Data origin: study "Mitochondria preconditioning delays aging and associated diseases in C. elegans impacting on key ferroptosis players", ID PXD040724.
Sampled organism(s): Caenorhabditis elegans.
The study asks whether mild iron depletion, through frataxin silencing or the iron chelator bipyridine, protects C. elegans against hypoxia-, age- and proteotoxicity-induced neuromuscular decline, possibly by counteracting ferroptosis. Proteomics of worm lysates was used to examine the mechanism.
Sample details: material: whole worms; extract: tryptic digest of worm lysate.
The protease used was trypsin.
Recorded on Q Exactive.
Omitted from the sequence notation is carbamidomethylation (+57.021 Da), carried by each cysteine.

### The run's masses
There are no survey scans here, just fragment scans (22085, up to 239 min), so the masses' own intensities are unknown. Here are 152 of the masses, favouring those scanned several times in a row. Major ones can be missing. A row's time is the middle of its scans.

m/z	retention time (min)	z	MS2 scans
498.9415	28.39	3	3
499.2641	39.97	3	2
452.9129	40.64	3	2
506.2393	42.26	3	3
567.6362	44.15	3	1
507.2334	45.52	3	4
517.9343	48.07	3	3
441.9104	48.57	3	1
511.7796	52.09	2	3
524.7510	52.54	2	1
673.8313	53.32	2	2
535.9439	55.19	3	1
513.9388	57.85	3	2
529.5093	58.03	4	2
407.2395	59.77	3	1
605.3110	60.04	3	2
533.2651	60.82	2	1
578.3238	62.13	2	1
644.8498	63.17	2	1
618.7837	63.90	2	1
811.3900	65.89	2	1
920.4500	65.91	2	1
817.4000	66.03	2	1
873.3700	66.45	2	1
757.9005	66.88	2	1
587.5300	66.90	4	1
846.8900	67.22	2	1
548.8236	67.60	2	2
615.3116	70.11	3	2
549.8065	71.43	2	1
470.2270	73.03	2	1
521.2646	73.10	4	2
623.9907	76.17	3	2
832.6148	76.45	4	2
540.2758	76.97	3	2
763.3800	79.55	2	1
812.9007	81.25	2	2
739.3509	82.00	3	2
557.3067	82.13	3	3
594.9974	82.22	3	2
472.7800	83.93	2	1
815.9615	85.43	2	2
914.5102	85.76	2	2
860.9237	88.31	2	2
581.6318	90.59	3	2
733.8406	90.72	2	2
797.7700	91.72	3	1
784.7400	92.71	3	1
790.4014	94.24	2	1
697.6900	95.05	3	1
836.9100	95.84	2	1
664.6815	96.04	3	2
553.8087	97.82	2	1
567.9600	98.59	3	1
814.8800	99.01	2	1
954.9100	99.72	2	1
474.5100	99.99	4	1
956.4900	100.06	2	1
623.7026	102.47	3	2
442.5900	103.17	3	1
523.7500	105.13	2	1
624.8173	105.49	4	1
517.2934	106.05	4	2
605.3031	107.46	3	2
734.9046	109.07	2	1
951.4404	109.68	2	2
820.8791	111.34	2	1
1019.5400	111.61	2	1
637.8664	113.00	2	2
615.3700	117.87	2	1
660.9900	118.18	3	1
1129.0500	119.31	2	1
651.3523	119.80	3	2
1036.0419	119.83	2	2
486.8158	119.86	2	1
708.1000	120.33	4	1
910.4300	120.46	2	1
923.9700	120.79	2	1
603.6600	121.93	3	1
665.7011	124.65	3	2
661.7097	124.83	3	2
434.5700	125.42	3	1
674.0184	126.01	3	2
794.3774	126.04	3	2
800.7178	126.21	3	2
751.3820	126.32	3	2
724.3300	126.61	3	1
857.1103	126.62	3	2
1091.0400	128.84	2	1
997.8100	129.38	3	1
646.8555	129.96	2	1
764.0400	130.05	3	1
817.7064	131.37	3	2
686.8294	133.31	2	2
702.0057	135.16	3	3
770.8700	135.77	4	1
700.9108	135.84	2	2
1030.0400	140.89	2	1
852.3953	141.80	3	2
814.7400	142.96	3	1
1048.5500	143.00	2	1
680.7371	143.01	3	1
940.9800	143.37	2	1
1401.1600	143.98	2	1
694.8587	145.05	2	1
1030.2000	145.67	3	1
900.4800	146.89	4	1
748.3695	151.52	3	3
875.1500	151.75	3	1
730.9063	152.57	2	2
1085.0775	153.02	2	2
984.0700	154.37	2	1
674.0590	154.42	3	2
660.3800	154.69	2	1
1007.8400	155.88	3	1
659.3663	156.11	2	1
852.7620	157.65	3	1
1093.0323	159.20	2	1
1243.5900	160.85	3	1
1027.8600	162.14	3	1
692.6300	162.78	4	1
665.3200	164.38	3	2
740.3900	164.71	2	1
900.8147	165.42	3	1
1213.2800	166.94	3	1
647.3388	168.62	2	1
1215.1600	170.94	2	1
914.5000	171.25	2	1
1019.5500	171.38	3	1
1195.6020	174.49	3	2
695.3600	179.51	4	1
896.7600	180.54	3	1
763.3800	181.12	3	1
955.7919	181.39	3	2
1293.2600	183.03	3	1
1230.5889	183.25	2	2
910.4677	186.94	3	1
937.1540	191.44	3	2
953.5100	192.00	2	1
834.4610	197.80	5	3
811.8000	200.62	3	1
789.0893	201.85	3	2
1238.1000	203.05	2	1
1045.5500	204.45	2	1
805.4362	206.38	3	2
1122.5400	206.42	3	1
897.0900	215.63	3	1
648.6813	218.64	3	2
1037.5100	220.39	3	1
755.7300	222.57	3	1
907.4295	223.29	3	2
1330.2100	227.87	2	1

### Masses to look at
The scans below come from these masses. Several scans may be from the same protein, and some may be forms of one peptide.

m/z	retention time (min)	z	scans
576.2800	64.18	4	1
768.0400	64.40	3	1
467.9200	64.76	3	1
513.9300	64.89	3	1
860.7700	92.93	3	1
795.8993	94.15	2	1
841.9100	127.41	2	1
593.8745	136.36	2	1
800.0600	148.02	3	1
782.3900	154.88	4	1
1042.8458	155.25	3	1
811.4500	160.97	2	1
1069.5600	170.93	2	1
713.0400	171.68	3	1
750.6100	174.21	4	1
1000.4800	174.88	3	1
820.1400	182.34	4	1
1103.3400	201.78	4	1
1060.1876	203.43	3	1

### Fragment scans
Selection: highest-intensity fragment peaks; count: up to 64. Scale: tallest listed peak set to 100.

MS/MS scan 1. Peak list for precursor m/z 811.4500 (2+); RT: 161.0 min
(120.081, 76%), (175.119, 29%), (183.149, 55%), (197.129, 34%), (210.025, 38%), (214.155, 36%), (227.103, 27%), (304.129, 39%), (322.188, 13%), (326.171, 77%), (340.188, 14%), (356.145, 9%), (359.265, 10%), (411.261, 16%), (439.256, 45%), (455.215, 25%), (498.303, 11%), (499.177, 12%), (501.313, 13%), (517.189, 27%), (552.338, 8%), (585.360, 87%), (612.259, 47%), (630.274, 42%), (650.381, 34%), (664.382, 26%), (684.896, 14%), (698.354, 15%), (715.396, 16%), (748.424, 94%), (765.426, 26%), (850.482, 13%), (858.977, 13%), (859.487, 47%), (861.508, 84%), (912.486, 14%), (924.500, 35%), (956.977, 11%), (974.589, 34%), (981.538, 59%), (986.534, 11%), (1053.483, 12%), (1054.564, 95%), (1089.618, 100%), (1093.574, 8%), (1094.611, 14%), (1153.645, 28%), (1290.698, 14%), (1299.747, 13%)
Peak identities: nothing assigned
Proposed peptide: none found

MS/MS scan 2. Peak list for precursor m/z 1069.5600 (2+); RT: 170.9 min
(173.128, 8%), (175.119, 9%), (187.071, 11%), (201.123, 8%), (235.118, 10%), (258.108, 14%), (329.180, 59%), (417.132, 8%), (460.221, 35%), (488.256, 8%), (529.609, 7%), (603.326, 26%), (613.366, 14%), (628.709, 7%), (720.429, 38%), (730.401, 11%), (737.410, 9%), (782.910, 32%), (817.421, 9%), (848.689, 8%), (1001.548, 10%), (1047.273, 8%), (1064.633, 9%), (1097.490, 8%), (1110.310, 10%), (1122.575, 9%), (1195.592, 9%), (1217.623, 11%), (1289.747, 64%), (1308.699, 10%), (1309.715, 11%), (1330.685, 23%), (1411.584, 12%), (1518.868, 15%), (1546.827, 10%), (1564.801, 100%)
Peak identities: 173.128: a2; 175.119: y1; 187.071: internal-DA; 201.123: b2; 235.118: internal-PH; 329.180: b3; 460.221: b4; 603.326: y4; 782.910: y13^2; 817.421: y6; 1001.548: y8; 1217.623: y10; 1330.685: y11; 1546.827: y13-H2O; 1564.801: y13
Proposed peptide: TVQMIPHLTDAIVDWIER as its M+1 isotope
ID confidence: 99%
Close rivals: none

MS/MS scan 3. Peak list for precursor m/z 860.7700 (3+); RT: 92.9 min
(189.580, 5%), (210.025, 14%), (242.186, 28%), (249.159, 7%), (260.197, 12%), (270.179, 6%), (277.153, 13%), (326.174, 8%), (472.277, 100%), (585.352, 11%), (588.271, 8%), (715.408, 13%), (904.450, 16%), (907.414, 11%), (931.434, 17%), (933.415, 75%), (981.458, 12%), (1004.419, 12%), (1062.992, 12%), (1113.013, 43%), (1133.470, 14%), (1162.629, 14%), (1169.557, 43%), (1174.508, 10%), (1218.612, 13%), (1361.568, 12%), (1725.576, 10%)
Peak identities: 242.186: b2; 588.271: y10^2; 931.434: y16^2; 933.415: y8; 1113.013: y19^2; 1162.629: b10; 1169.557: y20^2
Proposed peptide: LKITYVDSELLENKPGMEEQSR as its M+1 isotope
ID confidence: 90%
Close rivals: none

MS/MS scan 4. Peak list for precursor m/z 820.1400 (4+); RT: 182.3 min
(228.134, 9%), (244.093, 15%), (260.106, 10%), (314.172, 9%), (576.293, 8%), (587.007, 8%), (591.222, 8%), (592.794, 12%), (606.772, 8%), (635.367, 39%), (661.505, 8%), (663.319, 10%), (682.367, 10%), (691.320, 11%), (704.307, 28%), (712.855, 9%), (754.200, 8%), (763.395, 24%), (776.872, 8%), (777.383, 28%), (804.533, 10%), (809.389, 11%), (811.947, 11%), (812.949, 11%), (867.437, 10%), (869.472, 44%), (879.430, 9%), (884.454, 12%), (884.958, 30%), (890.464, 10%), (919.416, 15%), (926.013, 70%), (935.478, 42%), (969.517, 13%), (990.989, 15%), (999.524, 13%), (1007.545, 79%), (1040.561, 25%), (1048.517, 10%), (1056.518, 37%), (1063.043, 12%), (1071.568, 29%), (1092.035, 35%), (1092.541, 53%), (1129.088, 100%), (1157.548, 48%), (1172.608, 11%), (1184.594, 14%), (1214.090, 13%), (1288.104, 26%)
Peak identities: 314.172: internal-AEL; 576.293: y4; 591.222: b6; 592.794: y9^2; 691.320: y5; 704.307: b7; 763.395: y12^2; 884.454: y14^2; 884.958: y14^2 M+1; 919.416: y7; 1056.518: y17^2; 1092.035: y18^2; 1092.541: y18^2 M+1; 1157.548: y19^2; 1184.594: y9
Proposed peptide: TDSSAELMQMADQTEIDLLHKIDDLCQR as its M+1 isotope
ID confidence: 90%
Close rivals: none

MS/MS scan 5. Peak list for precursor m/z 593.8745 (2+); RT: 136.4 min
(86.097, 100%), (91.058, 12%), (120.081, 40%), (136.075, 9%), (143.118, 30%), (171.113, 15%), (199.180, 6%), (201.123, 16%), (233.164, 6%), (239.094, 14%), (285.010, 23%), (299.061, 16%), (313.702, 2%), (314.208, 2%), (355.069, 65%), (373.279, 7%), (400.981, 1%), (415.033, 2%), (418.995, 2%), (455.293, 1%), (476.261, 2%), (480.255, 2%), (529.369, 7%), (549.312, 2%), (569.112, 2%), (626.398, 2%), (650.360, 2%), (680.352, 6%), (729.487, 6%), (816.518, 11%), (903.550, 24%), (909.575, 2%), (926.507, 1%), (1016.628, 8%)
Peak identities: 86.097: immonium L/I; 143.118: a2; 171.113: b2; 201.123: internal-IS; 314.208: internal-IIS; 373.279: y3; 529.369: y5; 729.487: y7; 816.518: y8; 903.550: y9; 1016.628: y10
Proposed peptide: GIISSSLGVLLK
ID confidence: 99%
Close rivals: none

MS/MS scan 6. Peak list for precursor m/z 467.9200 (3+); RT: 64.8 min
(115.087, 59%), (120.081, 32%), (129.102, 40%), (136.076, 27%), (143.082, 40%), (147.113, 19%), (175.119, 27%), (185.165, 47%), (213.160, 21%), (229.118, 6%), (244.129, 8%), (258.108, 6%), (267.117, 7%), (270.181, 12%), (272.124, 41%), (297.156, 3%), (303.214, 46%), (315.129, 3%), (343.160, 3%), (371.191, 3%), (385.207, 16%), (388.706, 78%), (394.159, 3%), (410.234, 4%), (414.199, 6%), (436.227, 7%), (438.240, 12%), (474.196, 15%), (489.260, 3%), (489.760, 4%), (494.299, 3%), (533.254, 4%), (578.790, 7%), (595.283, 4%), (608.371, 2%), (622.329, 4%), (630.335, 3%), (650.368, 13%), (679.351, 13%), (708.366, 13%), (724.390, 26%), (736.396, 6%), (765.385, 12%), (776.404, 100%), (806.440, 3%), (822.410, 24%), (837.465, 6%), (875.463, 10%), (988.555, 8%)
Peak identities: 115.087: a2; 120.081: immonium F; 143.082: b2; 175.119: y1; 185.165: internal-VI-CO; 213.160: internal-VI; 244.129: internal-DK; 258.108: b3; 270.181: internal-GVI; 272.124: internal-DGV; 303.214: y2; 315.129: b4; 343.160: internal-ADGV; 385.207: internal-DGVI; 388.706: y7^2; 414.199: b5; 438.240: y8^2; 474.196: internal-PGGFD; 622.329: y5; 630.335: y12^2; 679.351: y6; 776.404: y7; 988.555: y9
Proposed peptide: AADGVIVPGGFDKR
ID confidence: 99%
Close rivals: none

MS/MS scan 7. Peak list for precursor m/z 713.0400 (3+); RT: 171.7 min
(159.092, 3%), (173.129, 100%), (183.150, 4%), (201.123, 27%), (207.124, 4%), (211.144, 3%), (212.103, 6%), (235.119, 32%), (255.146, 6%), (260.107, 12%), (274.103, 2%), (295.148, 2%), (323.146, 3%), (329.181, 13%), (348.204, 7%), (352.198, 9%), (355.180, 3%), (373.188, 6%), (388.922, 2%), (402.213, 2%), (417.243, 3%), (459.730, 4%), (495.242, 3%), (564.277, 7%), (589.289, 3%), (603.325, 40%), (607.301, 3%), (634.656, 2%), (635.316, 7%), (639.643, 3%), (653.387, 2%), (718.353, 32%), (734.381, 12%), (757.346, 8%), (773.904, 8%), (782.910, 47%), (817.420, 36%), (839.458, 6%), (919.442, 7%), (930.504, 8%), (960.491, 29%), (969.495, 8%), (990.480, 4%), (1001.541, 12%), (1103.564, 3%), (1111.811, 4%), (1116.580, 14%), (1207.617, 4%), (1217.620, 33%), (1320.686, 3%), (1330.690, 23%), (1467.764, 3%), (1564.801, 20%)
Peak identities: 159.092: immonium W; 173.129: a2; 183.150: internal-IP-CO; 201.123: b2; 207.124: internal-PH-CO; 211.144: internal-IP; 235.119: internal-PH; 260.107: internal-QM; 329.181: b3; 348.204: internal-IPH; 352.198: internal-HLT; 373.188: internal-QMI; 417.243: y3; 564.277: internal-PHLTD; 603.325: y4; 635.316: internal-PHLTDA; 718.353: y5; 734.381: y12^2; 773.904: y13-H2O^2; 782.910: y13^2; 817.420: y6; 839.458: y14^2; 930.504: y7; 960.491: y16-NH3^2; 1001.541: y8; 1116.580: y9; 1207.617: b11; 1217.620: y10; 1320.686: b12; 1330.690: y11; 1467.764: y12; 1564.801: y13
Proposed peptide: TVQMIPHLTDAIVDWIER
ID confidence: 99%
Close rivals: none

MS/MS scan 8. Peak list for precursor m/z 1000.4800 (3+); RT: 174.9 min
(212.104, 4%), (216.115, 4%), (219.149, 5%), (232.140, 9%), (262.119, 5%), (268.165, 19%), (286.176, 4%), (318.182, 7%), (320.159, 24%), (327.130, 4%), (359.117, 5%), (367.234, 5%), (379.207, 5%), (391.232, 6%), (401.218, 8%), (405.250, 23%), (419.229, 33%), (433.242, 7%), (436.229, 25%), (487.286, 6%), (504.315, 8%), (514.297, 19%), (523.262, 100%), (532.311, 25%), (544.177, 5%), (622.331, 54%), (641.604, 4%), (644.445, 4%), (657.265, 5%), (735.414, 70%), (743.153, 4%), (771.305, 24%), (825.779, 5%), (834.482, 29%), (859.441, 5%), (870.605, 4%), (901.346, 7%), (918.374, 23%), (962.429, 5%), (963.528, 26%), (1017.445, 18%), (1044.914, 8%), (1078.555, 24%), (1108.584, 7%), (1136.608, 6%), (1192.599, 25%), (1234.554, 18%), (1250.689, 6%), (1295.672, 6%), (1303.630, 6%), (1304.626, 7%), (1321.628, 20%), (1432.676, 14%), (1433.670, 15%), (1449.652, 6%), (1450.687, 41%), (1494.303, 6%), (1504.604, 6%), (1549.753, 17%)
Peak identities: 232.140: y2; 262.119: internal-NF; 268.165: b3-H2O; 286.176: b3; 318.182: internal-AFV; 320.159: internal-TAF; 359.117: internal-END; 379.207: y3; 405.250: a4; 419.229: internal-TAFV; 433.242: b4; 436.229: y4; 504.315: a5; 514.297: b5-H2O; 523.262: y5; 532.311: b5; 622.331: y6; 735.414: y7; 834.482: y8; 963.528: y9; 1078.555: y10; 1192.599: y11; 1234.554: y22^2; 1303.630: y12-H2O; 1304.626: y12-NH3; 1321.628: y12; 1432.676: b13-H2O; 1433.670: y13-NH3; 1450.687: b13; 1549.753: b14
Proposed peptide: ITAFVPN(deam)DGCLNFVEENDEVLVSGFGR
ID confidence: 45%
Close rivals: ITAFVPNDGCLN(deam)FVEENDEVLVSGFGR, probability 30%; ITAFVPNDGCLNFVEENDEVLVSGFGR as its M+1 isotope, probability 20%

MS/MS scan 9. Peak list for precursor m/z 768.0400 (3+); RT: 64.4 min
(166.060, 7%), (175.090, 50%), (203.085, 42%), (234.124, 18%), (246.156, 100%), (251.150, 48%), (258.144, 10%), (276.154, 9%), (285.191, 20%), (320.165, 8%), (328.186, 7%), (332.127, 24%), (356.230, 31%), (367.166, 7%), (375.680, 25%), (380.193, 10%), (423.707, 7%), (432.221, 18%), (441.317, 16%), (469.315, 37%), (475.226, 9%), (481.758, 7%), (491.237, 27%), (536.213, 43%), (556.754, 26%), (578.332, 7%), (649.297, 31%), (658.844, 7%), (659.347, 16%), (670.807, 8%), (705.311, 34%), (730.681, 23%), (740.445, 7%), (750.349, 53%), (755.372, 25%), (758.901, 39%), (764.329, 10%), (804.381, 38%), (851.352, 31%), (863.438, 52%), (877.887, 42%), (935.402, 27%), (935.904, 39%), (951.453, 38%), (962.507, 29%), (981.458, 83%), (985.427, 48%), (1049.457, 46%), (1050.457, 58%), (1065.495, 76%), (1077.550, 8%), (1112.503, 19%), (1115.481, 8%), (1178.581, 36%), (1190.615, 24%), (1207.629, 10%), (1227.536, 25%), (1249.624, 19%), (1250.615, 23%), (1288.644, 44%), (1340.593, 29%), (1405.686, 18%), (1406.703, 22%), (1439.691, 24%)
Peak identities: 251.150: b2; 258.144: y2-H2O; 276.154: y2; 328.186: internal-VID; 367.166: b6-NH3^2; 375.680: b6^2; 380.193: b3; 423.707: b7-NH3^2; 432.221: b7^2; 481.758: b8^2; 491.237: y8^2; 556.754: y9^2; 670.807: y11^2; 750.349: b6; 755.372: y6; 863.438: b7; 962.507: b8; 981.458: y8; 1112.503: y9; 1190.615: b10; 1227.536: y10; 1340.593: y11; 1439.691: y12
Proposed peptide: LHENQQIVIDMPEHNVEEK
ID confidence: 99%
Close rivals: none
Further peaks fit a co-eluting peptide: KGVAINFVTENDAR, charge 2, m/z 767.40; its peaks: 246.156: y2; 285.191: b3; 356.230: b4; 469.315: b5; 475.226: y4; 705.311: y6; 804.381: y7; 951.453: y8; 1065.495: y9; 1178.581: y10; 1249.624: y11; 1288.644: b12

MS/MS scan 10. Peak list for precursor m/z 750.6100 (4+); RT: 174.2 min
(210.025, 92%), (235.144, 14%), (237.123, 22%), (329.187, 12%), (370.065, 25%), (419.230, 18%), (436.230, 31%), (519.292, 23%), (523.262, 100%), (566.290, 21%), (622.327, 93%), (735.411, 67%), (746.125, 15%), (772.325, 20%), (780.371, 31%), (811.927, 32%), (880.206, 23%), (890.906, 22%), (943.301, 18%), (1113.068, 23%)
Peak identities: 419.230: internal-TAFV; 436.230: y4; 523.262: y5; 622.327: y6; 735.411: y7
Proposed peptide: ITAFVPNDGCLNFVEENDEVLVSGFGR as its M+1 isotope
ID confidence: 25%
Close rivals: ITAFVPNDGCLN(deam)FVEENDEVLVSGFGR, probability 10%; ITAFVPNDGCLNFVEEN(deam)DEVLVSGFGR, probability 10%; ITAFVPN(deam)DGCLNFVEENDEVLVSGFGR, probability 10%

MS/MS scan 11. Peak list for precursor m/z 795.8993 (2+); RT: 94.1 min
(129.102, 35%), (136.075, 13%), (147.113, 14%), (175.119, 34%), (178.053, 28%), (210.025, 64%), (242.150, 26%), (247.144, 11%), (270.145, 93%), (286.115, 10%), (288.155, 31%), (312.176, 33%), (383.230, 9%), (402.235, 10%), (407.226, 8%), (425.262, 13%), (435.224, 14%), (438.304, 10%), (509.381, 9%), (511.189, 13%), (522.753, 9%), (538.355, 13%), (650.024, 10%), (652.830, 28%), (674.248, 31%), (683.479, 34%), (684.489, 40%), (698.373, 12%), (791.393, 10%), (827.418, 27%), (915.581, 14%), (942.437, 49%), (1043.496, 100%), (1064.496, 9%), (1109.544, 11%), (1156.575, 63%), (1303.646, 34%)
Peak identities: 175.119: y1; 247.144: internal-VF; 270.145: b3-H2O; 288.155: b3; 312.176: y2; 407.226: a4; 425.262: y3; 435.224: b4; 698.373: y5; 827.418: y6; 942.437: y7; 1043.496: y8; 1156.575: y9; 1303.646: y10
Proposed peptide: STVFLTDECILHR
ID confidence: 99%
Close rivals: none

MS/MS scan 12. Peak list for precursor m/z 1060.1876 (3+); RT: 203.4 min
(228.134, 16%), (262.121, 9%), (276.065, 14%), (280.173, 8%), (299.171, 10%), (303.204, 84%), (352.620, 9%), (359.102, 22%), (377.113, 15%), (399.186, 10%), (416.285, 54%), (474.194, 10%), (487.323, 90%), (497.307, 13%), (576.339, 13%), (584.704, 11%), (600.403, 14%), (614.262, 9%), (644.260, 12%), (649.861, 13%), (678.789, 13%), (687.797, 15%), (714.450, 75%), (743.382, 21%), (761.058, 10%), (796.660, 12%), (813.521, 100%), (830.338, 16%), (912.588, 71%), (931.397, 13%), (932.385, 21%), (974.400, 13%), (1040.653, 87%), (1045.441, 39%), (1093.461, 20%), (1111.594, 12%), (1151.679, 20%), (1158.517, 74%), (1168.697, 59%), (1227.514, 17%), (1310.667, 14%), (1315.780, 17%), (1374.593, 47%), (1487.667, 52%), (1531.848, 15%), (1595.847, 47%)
Peak identities: 228.134: internal-NL; 262.121: b2; 276.065: internal-CD; 299.171: internal-NIA; 303.204: y3; 359.102: internal-CDT-H2O; 377.113: internal-CDT; 416.285: y4; 487.323: y5; 576.339: y11-NH3^2; 600.403: y6; 614.262: b10-H2O^2; 644.260: b5; 678.789: b11-H2O^2; 687.797: b11^2; 714.450: y7; 813.521: y8; 830.338: b6; 912.588: y9; 931.397: b7; 932.385: b15^2; 1040.653: y10; 1045.441: b8; 1151.679: y11-NH3; 1158.517: b9; 1168.697: y11; 1227.514: b10-H2O; 1315.780: y12; 1374.593: b11; 1487.667: b12; 1531.848: y14
Proposed peptide: FNMNHWTNLSELCDTFQQVVNIALVGK
ID confidence: 99%
Close rivals: none

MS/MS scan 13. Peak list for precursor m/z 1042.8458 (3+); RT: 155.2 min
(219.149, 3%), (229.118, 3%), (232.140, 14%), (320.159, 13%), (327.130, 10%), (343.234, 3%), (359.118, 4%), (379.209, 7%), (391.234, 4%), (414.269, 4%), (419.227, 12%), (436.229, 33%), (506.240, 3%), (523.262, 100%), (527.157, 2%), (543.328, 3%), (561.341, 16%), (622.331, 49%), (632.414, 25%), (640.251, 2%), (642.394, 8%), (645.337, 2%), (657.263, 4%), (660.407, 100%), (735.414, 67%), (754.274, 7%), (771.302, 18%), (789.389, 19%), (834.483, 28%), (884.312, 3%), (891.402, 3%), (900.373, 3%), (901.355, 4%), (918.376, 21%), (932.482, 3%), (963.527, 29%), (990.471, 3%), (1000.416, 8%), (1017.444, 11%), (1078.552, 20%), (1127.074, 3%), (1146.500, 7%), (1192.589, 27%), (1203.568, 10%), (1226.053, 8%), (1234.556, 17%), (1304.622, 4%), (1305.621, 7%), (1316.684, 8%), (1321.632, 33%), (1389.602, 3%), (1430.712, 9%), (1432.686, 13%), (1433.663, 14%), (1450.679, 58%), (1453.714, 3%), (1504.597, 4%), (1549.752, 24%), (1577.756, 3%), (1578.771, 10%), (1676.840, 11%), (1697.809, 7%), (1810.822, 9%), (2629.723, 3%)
Peak identities: 229.118: internal-VE; 232.140: y2; 320.159: internal-TAF; 327.130: internal-PND; 343.234: b3; 359.118: internal-END; 379.209: y3; 414.269: b4; 419.227: internal-TAFV; 436.229: y4; 506.240: y5-NH3; 523.262: y5; 543.328: b5-H2O; 561.341: b5; 622.331: y6; 632.414: a6; 642.394: b6-H2O; 657.263: internal-PNDGCL; 660.407: b6; 735.414: y7; 789.389: b14^2; 834.483: y8; 963.527: y9; 1078.552: y10; 1192.589: y11; 1203.568: b11; 1304.622: y12-NH3; 1316.684: b12; 1321.632: y12; 1430.712: b13; 1432.686: y13-H2O; 1433.663: y13-NH3; 1450.679: y13; 1549.752: y14; 1577.756: b14; 1676.840: b15
Proposed peptide: KITAFVPNDGCLNFVEENDEVLVSGFGR
ID confidence: 99%
Close rivals: none

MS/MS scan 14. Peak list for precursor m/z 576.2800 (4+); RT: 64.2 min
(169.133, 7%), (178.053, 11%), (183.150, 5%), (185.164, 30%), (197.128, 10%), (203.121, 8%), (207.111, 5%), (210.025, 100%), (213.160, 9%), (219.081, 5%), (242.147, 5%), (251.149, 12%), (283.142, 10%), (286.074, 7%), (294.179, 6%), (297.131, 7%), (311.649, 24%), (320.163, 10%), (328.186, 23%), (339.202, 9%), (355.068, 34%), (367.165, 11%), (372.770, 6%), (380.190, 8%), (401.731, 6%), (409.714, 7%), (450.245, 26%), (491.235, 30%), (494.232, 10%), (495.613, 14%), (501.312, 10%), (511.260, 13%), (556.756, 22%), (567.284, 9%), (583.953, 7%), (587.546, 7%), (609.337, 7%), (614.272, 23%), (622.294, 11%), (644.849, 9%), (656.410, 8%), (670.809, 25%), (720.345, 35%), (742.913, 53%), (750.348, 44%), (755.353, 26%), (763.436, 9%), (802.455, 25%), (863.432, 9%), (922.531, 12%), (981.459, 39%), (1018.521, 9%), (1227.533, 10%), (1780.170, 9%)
The same neutral mass as scan 9, at another charge and at about the same time. Recurring here: that scan's b3, b6, b7, y8, y8^2, y9^2, y10 and y11^2.
Peak identities: 251.149: b2; 311.649: b5^2; 328.186: internal-VID; 367.165: b6-NH3^2; 380.190: b3; 491.235: y8^2; 494.232: b4; 556.756: y9^2; 614.272: y10^2; 622.294: b5; 670.809: y11^2; 720.345: y12^2; 750.348: b6; 755.353: y6; 863.432: b7; 981.459: y8; 1227.533: y10
Proposed peptide: LHENQQIVIDMPEHNVEEK
ID confidence: 90%
Close rivals: none

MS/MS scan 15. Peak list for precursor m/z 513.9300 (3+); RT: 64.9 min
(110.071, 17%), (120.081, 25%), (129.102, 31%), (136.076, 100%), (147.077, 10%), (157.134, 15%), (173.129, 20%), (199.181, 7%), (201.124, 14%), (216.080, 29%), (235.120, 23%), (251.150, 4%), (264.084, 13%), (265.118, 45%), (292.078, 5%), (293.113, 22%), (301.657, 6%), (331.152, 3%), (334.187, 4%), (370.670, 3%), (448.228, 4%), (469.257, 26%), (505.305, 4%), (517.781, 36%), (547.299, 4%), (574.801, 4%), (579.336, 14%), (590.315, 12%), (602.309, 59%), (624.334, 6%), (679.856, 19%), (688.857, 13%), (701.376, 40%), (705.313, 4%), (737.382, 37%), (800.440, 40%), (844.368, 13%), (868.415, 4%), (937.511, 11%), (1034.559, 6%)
Peak identities: 110.071: immonium H; 136.076: immonium Y; 235.120: internal-PH; 265.118: a2; 293.113: b2; 301.657: y5^2; 334.187: internal-PHV; 370.670: b6^2; 448.228: internal-VNPH; 469.257: y8^2; 517.781: y9^2; 574.801: y10^2; 602.309: y5; 624.334: y11^2; 679.856: y12-H2O^2; 688.857: y12^2; 701.376: y6; 800.440: y7; 937.511: y8; 1034.559: y9
Proposed peptide: YEVNPHVVPQMAR
ID confidence: 99%
Close rivals: none

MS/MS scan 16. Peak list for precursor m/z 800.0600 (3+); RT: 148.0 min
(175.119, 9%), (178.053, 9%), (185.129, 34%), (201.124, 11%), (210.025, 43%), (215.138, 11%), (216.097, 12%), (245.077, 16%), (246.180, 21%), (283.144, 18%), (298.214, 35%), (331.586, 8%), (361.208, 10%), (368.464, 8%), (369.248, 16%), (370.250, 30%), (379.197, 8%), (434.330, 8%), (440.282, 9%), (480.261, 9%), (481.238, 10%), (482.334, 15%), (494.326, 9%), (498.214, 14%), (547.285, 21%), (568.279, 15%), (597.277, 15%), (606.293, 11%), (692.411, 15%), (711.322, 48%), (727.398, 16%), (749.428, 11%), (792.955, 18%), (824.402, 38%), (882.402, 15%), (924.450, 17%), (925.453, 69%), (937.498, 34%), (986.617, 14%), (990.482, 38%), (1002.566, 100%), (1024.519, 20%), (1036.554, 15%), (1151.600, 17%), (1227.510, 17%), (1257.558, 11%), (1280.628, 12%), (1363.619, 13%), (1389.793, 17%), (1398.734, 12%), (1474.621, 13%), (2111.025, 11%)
Peak identities: 246.180: y2; 361.208: y3; 379.197: y6-H2O^2; 547.285: y4; 692.411: b6; 749.428: b7; 937.498: b9; 990.482: y8; 1036.554: b10; 1151.600: b11; 1280.628: b12
Proposed peptide: KGFLFVGMGVDEQNTDIWDVK
ID confidence: 99%
Close rivals: none

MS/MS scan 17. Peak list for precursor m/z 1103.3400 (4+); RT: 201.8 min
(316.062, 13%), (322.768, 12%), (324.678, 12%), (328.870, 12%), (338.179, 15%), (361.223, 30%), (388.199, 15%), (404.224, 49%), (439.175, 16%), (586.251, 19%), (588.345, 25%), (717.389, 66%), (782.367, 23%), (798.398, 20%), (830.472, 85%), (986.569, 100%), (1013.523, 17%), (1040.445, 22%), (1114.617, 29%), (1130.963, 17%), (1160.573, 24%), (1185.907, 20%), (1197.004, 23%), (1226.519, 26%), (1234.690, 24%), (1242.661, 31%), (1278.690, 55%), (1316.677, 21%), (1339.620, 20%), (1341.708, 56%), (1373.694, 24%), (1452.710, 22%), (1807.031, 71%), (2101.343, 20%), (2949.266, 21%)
Peak identities: 404.224: y3; 588.345: y5; 717.389: y6; 830.472: y7; 986.569: y9; 1114.617: y10; 1234.690: y33^3; 1242.661: y11; 1807.031: y16
Proposed peptide: IAGFGMMDLEQVVGVHDVSNIYKVPLLLQQQGVLEAITQR as its M+1 isotope
ID confidence: 45%
Close rivals: IAGFGMMDLEQVVGVHDVSN(deam)IYKVPLLLQQQGVLEAITQR, probability 10%

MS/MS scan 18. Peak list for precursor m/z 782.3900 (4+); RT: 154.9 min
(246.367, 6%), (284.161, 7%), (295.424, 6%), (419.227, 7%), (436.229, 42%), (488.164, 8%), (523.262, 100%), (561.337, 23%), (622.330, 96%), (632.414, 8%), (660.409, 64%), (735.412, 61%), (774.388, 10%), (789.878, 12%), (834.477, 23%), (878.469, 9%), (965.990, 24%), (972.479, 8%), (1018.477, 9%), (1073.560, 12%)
The same neutral mass as scan 13, in a different charge state and at about the same time. Recurring here: scan 13's b5, b6, y4, y5, y6, y7 and y8.
Peak identities: 419.227: internal-TAFV; 436.229: y4; 488.164: internal-EEND; 523.262: y5; 561.337: b5; 622.330: y6; 632.414: a6; 660.409: b6; 735.412: y7; 834.477: y8
Proposed peptide: KITAFVPNDGCLNFVEENDEVLVSGFGR
ID confidence: 90%
Close rivals: none

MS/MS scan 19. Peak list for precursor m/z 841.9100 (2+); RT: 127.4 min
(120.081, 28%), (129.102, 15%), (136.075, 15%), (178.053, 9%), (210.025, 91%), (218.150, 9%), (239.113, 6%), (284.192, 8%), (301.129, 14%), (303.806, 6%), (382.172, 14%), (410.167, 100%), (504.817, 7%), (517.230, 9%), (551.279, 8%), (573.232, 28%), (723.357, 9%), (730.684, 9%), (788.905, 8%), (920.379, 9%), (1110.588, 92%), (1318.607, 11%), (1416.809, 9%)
Peak identities: 120.081: immonium F; 129.102: y1-H2O; 136.075: immonium Y; 218.150: y2; 301.129: internal-HY; 382.172: a3; 410.167: b3; 517.230: b8^2; 551.279: y5; 573.232: b4; 920.379: b7; 1110.588: y10; 1318.607: b11
Proposed peptide: (ac)-TEHYPSYIVDAFAK
ID confidence: 99%
Close rivals: none

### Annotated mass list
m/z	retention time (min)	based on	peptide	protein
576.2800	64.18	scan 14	LHENQQIVIDMPEHNVEEK	ctps-1
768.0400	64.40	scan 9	LHENQQIVIDMPEHNVEEK	ctps-1
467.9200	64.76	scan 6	AADGVIVPGGFDKR	ctps-1
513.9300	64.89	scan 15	YEVNPHVVPQMAR	ctps-1
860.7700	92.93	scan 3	LKITYVDSELLENKPGMEEQSR as its M+1 isotope	ctps-1
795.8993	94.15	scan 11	STVFLTDECILHR	ctps-1
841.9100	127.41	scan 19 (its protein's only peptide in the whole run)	(ac)-TEHYPSYIVDAFAK	Phenazine biosynthesis-like domain-containing protein (G5EG50) (rests on one peptide)
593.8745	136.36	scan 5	GIISSSLGVLLK	ctps-1
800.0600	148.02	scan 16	KGFLFVGMGVDEQNTDIWDVK	ctps-1
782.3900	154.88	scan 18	KITAFVPNDGCLNFVEENDEVLVSGFGR	rps-23
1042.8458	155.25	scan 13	KITAFVPNDGCLNFVEENDEVLVSGFGR	rps-23
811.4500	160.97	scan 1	unassigned	-
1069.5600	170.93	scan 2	TVQMIPHLTDAIVDWIER as its M+1 isotope	ctps-1
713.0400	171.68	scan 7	TVQMIPHLTDAIVDWIER	ctps-1
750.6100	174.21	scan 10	ITAFVPNDGCLNFVEENDEVLVSGFGR as its M+1 isotope (only a guess)	rps-23, if the peptide is right
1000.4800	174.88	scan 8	ITAFVPN(deam)DGCLNFVEENDEVLVSGFGR (modification uncertain)	rps-23
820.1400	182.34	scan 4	TDSSAELMQMADQTEIDLLHKIDDLCQR as its M+1 isotope	ctps-1
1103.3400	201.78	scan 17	IAGFGMMDLEQVVGVHDVSNIYKVPLLLQQQGVLEAITQR as its M+1 isotope (only a guess)	ctps-1, if the peptide is right
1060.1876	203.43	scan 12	FNMNHWTNLSELCDTFQQVVNIALVGK	ctps-1

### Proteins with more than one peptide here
- Scans 2, 3, 4, 5, 6, 7, 9, 11, 12, 14, 15 and 16: 10 peptides of CTP synthase (ctps-1, A0A8S4QD99). These scans cover residues 41-52, 134-151, 309-335, 361-382, 390-403, 455-473, 485-497, 512-545 and 548-575 of its 690 residues. Scan 17 may belong here too.
- Scans 8, 13 and 18: 2 peptides of Small ribosomal subunit protein uS12 (rps-23, Q19877). These scans cover residues 80-107 of its 143 residues. Scan 10 may belong here too.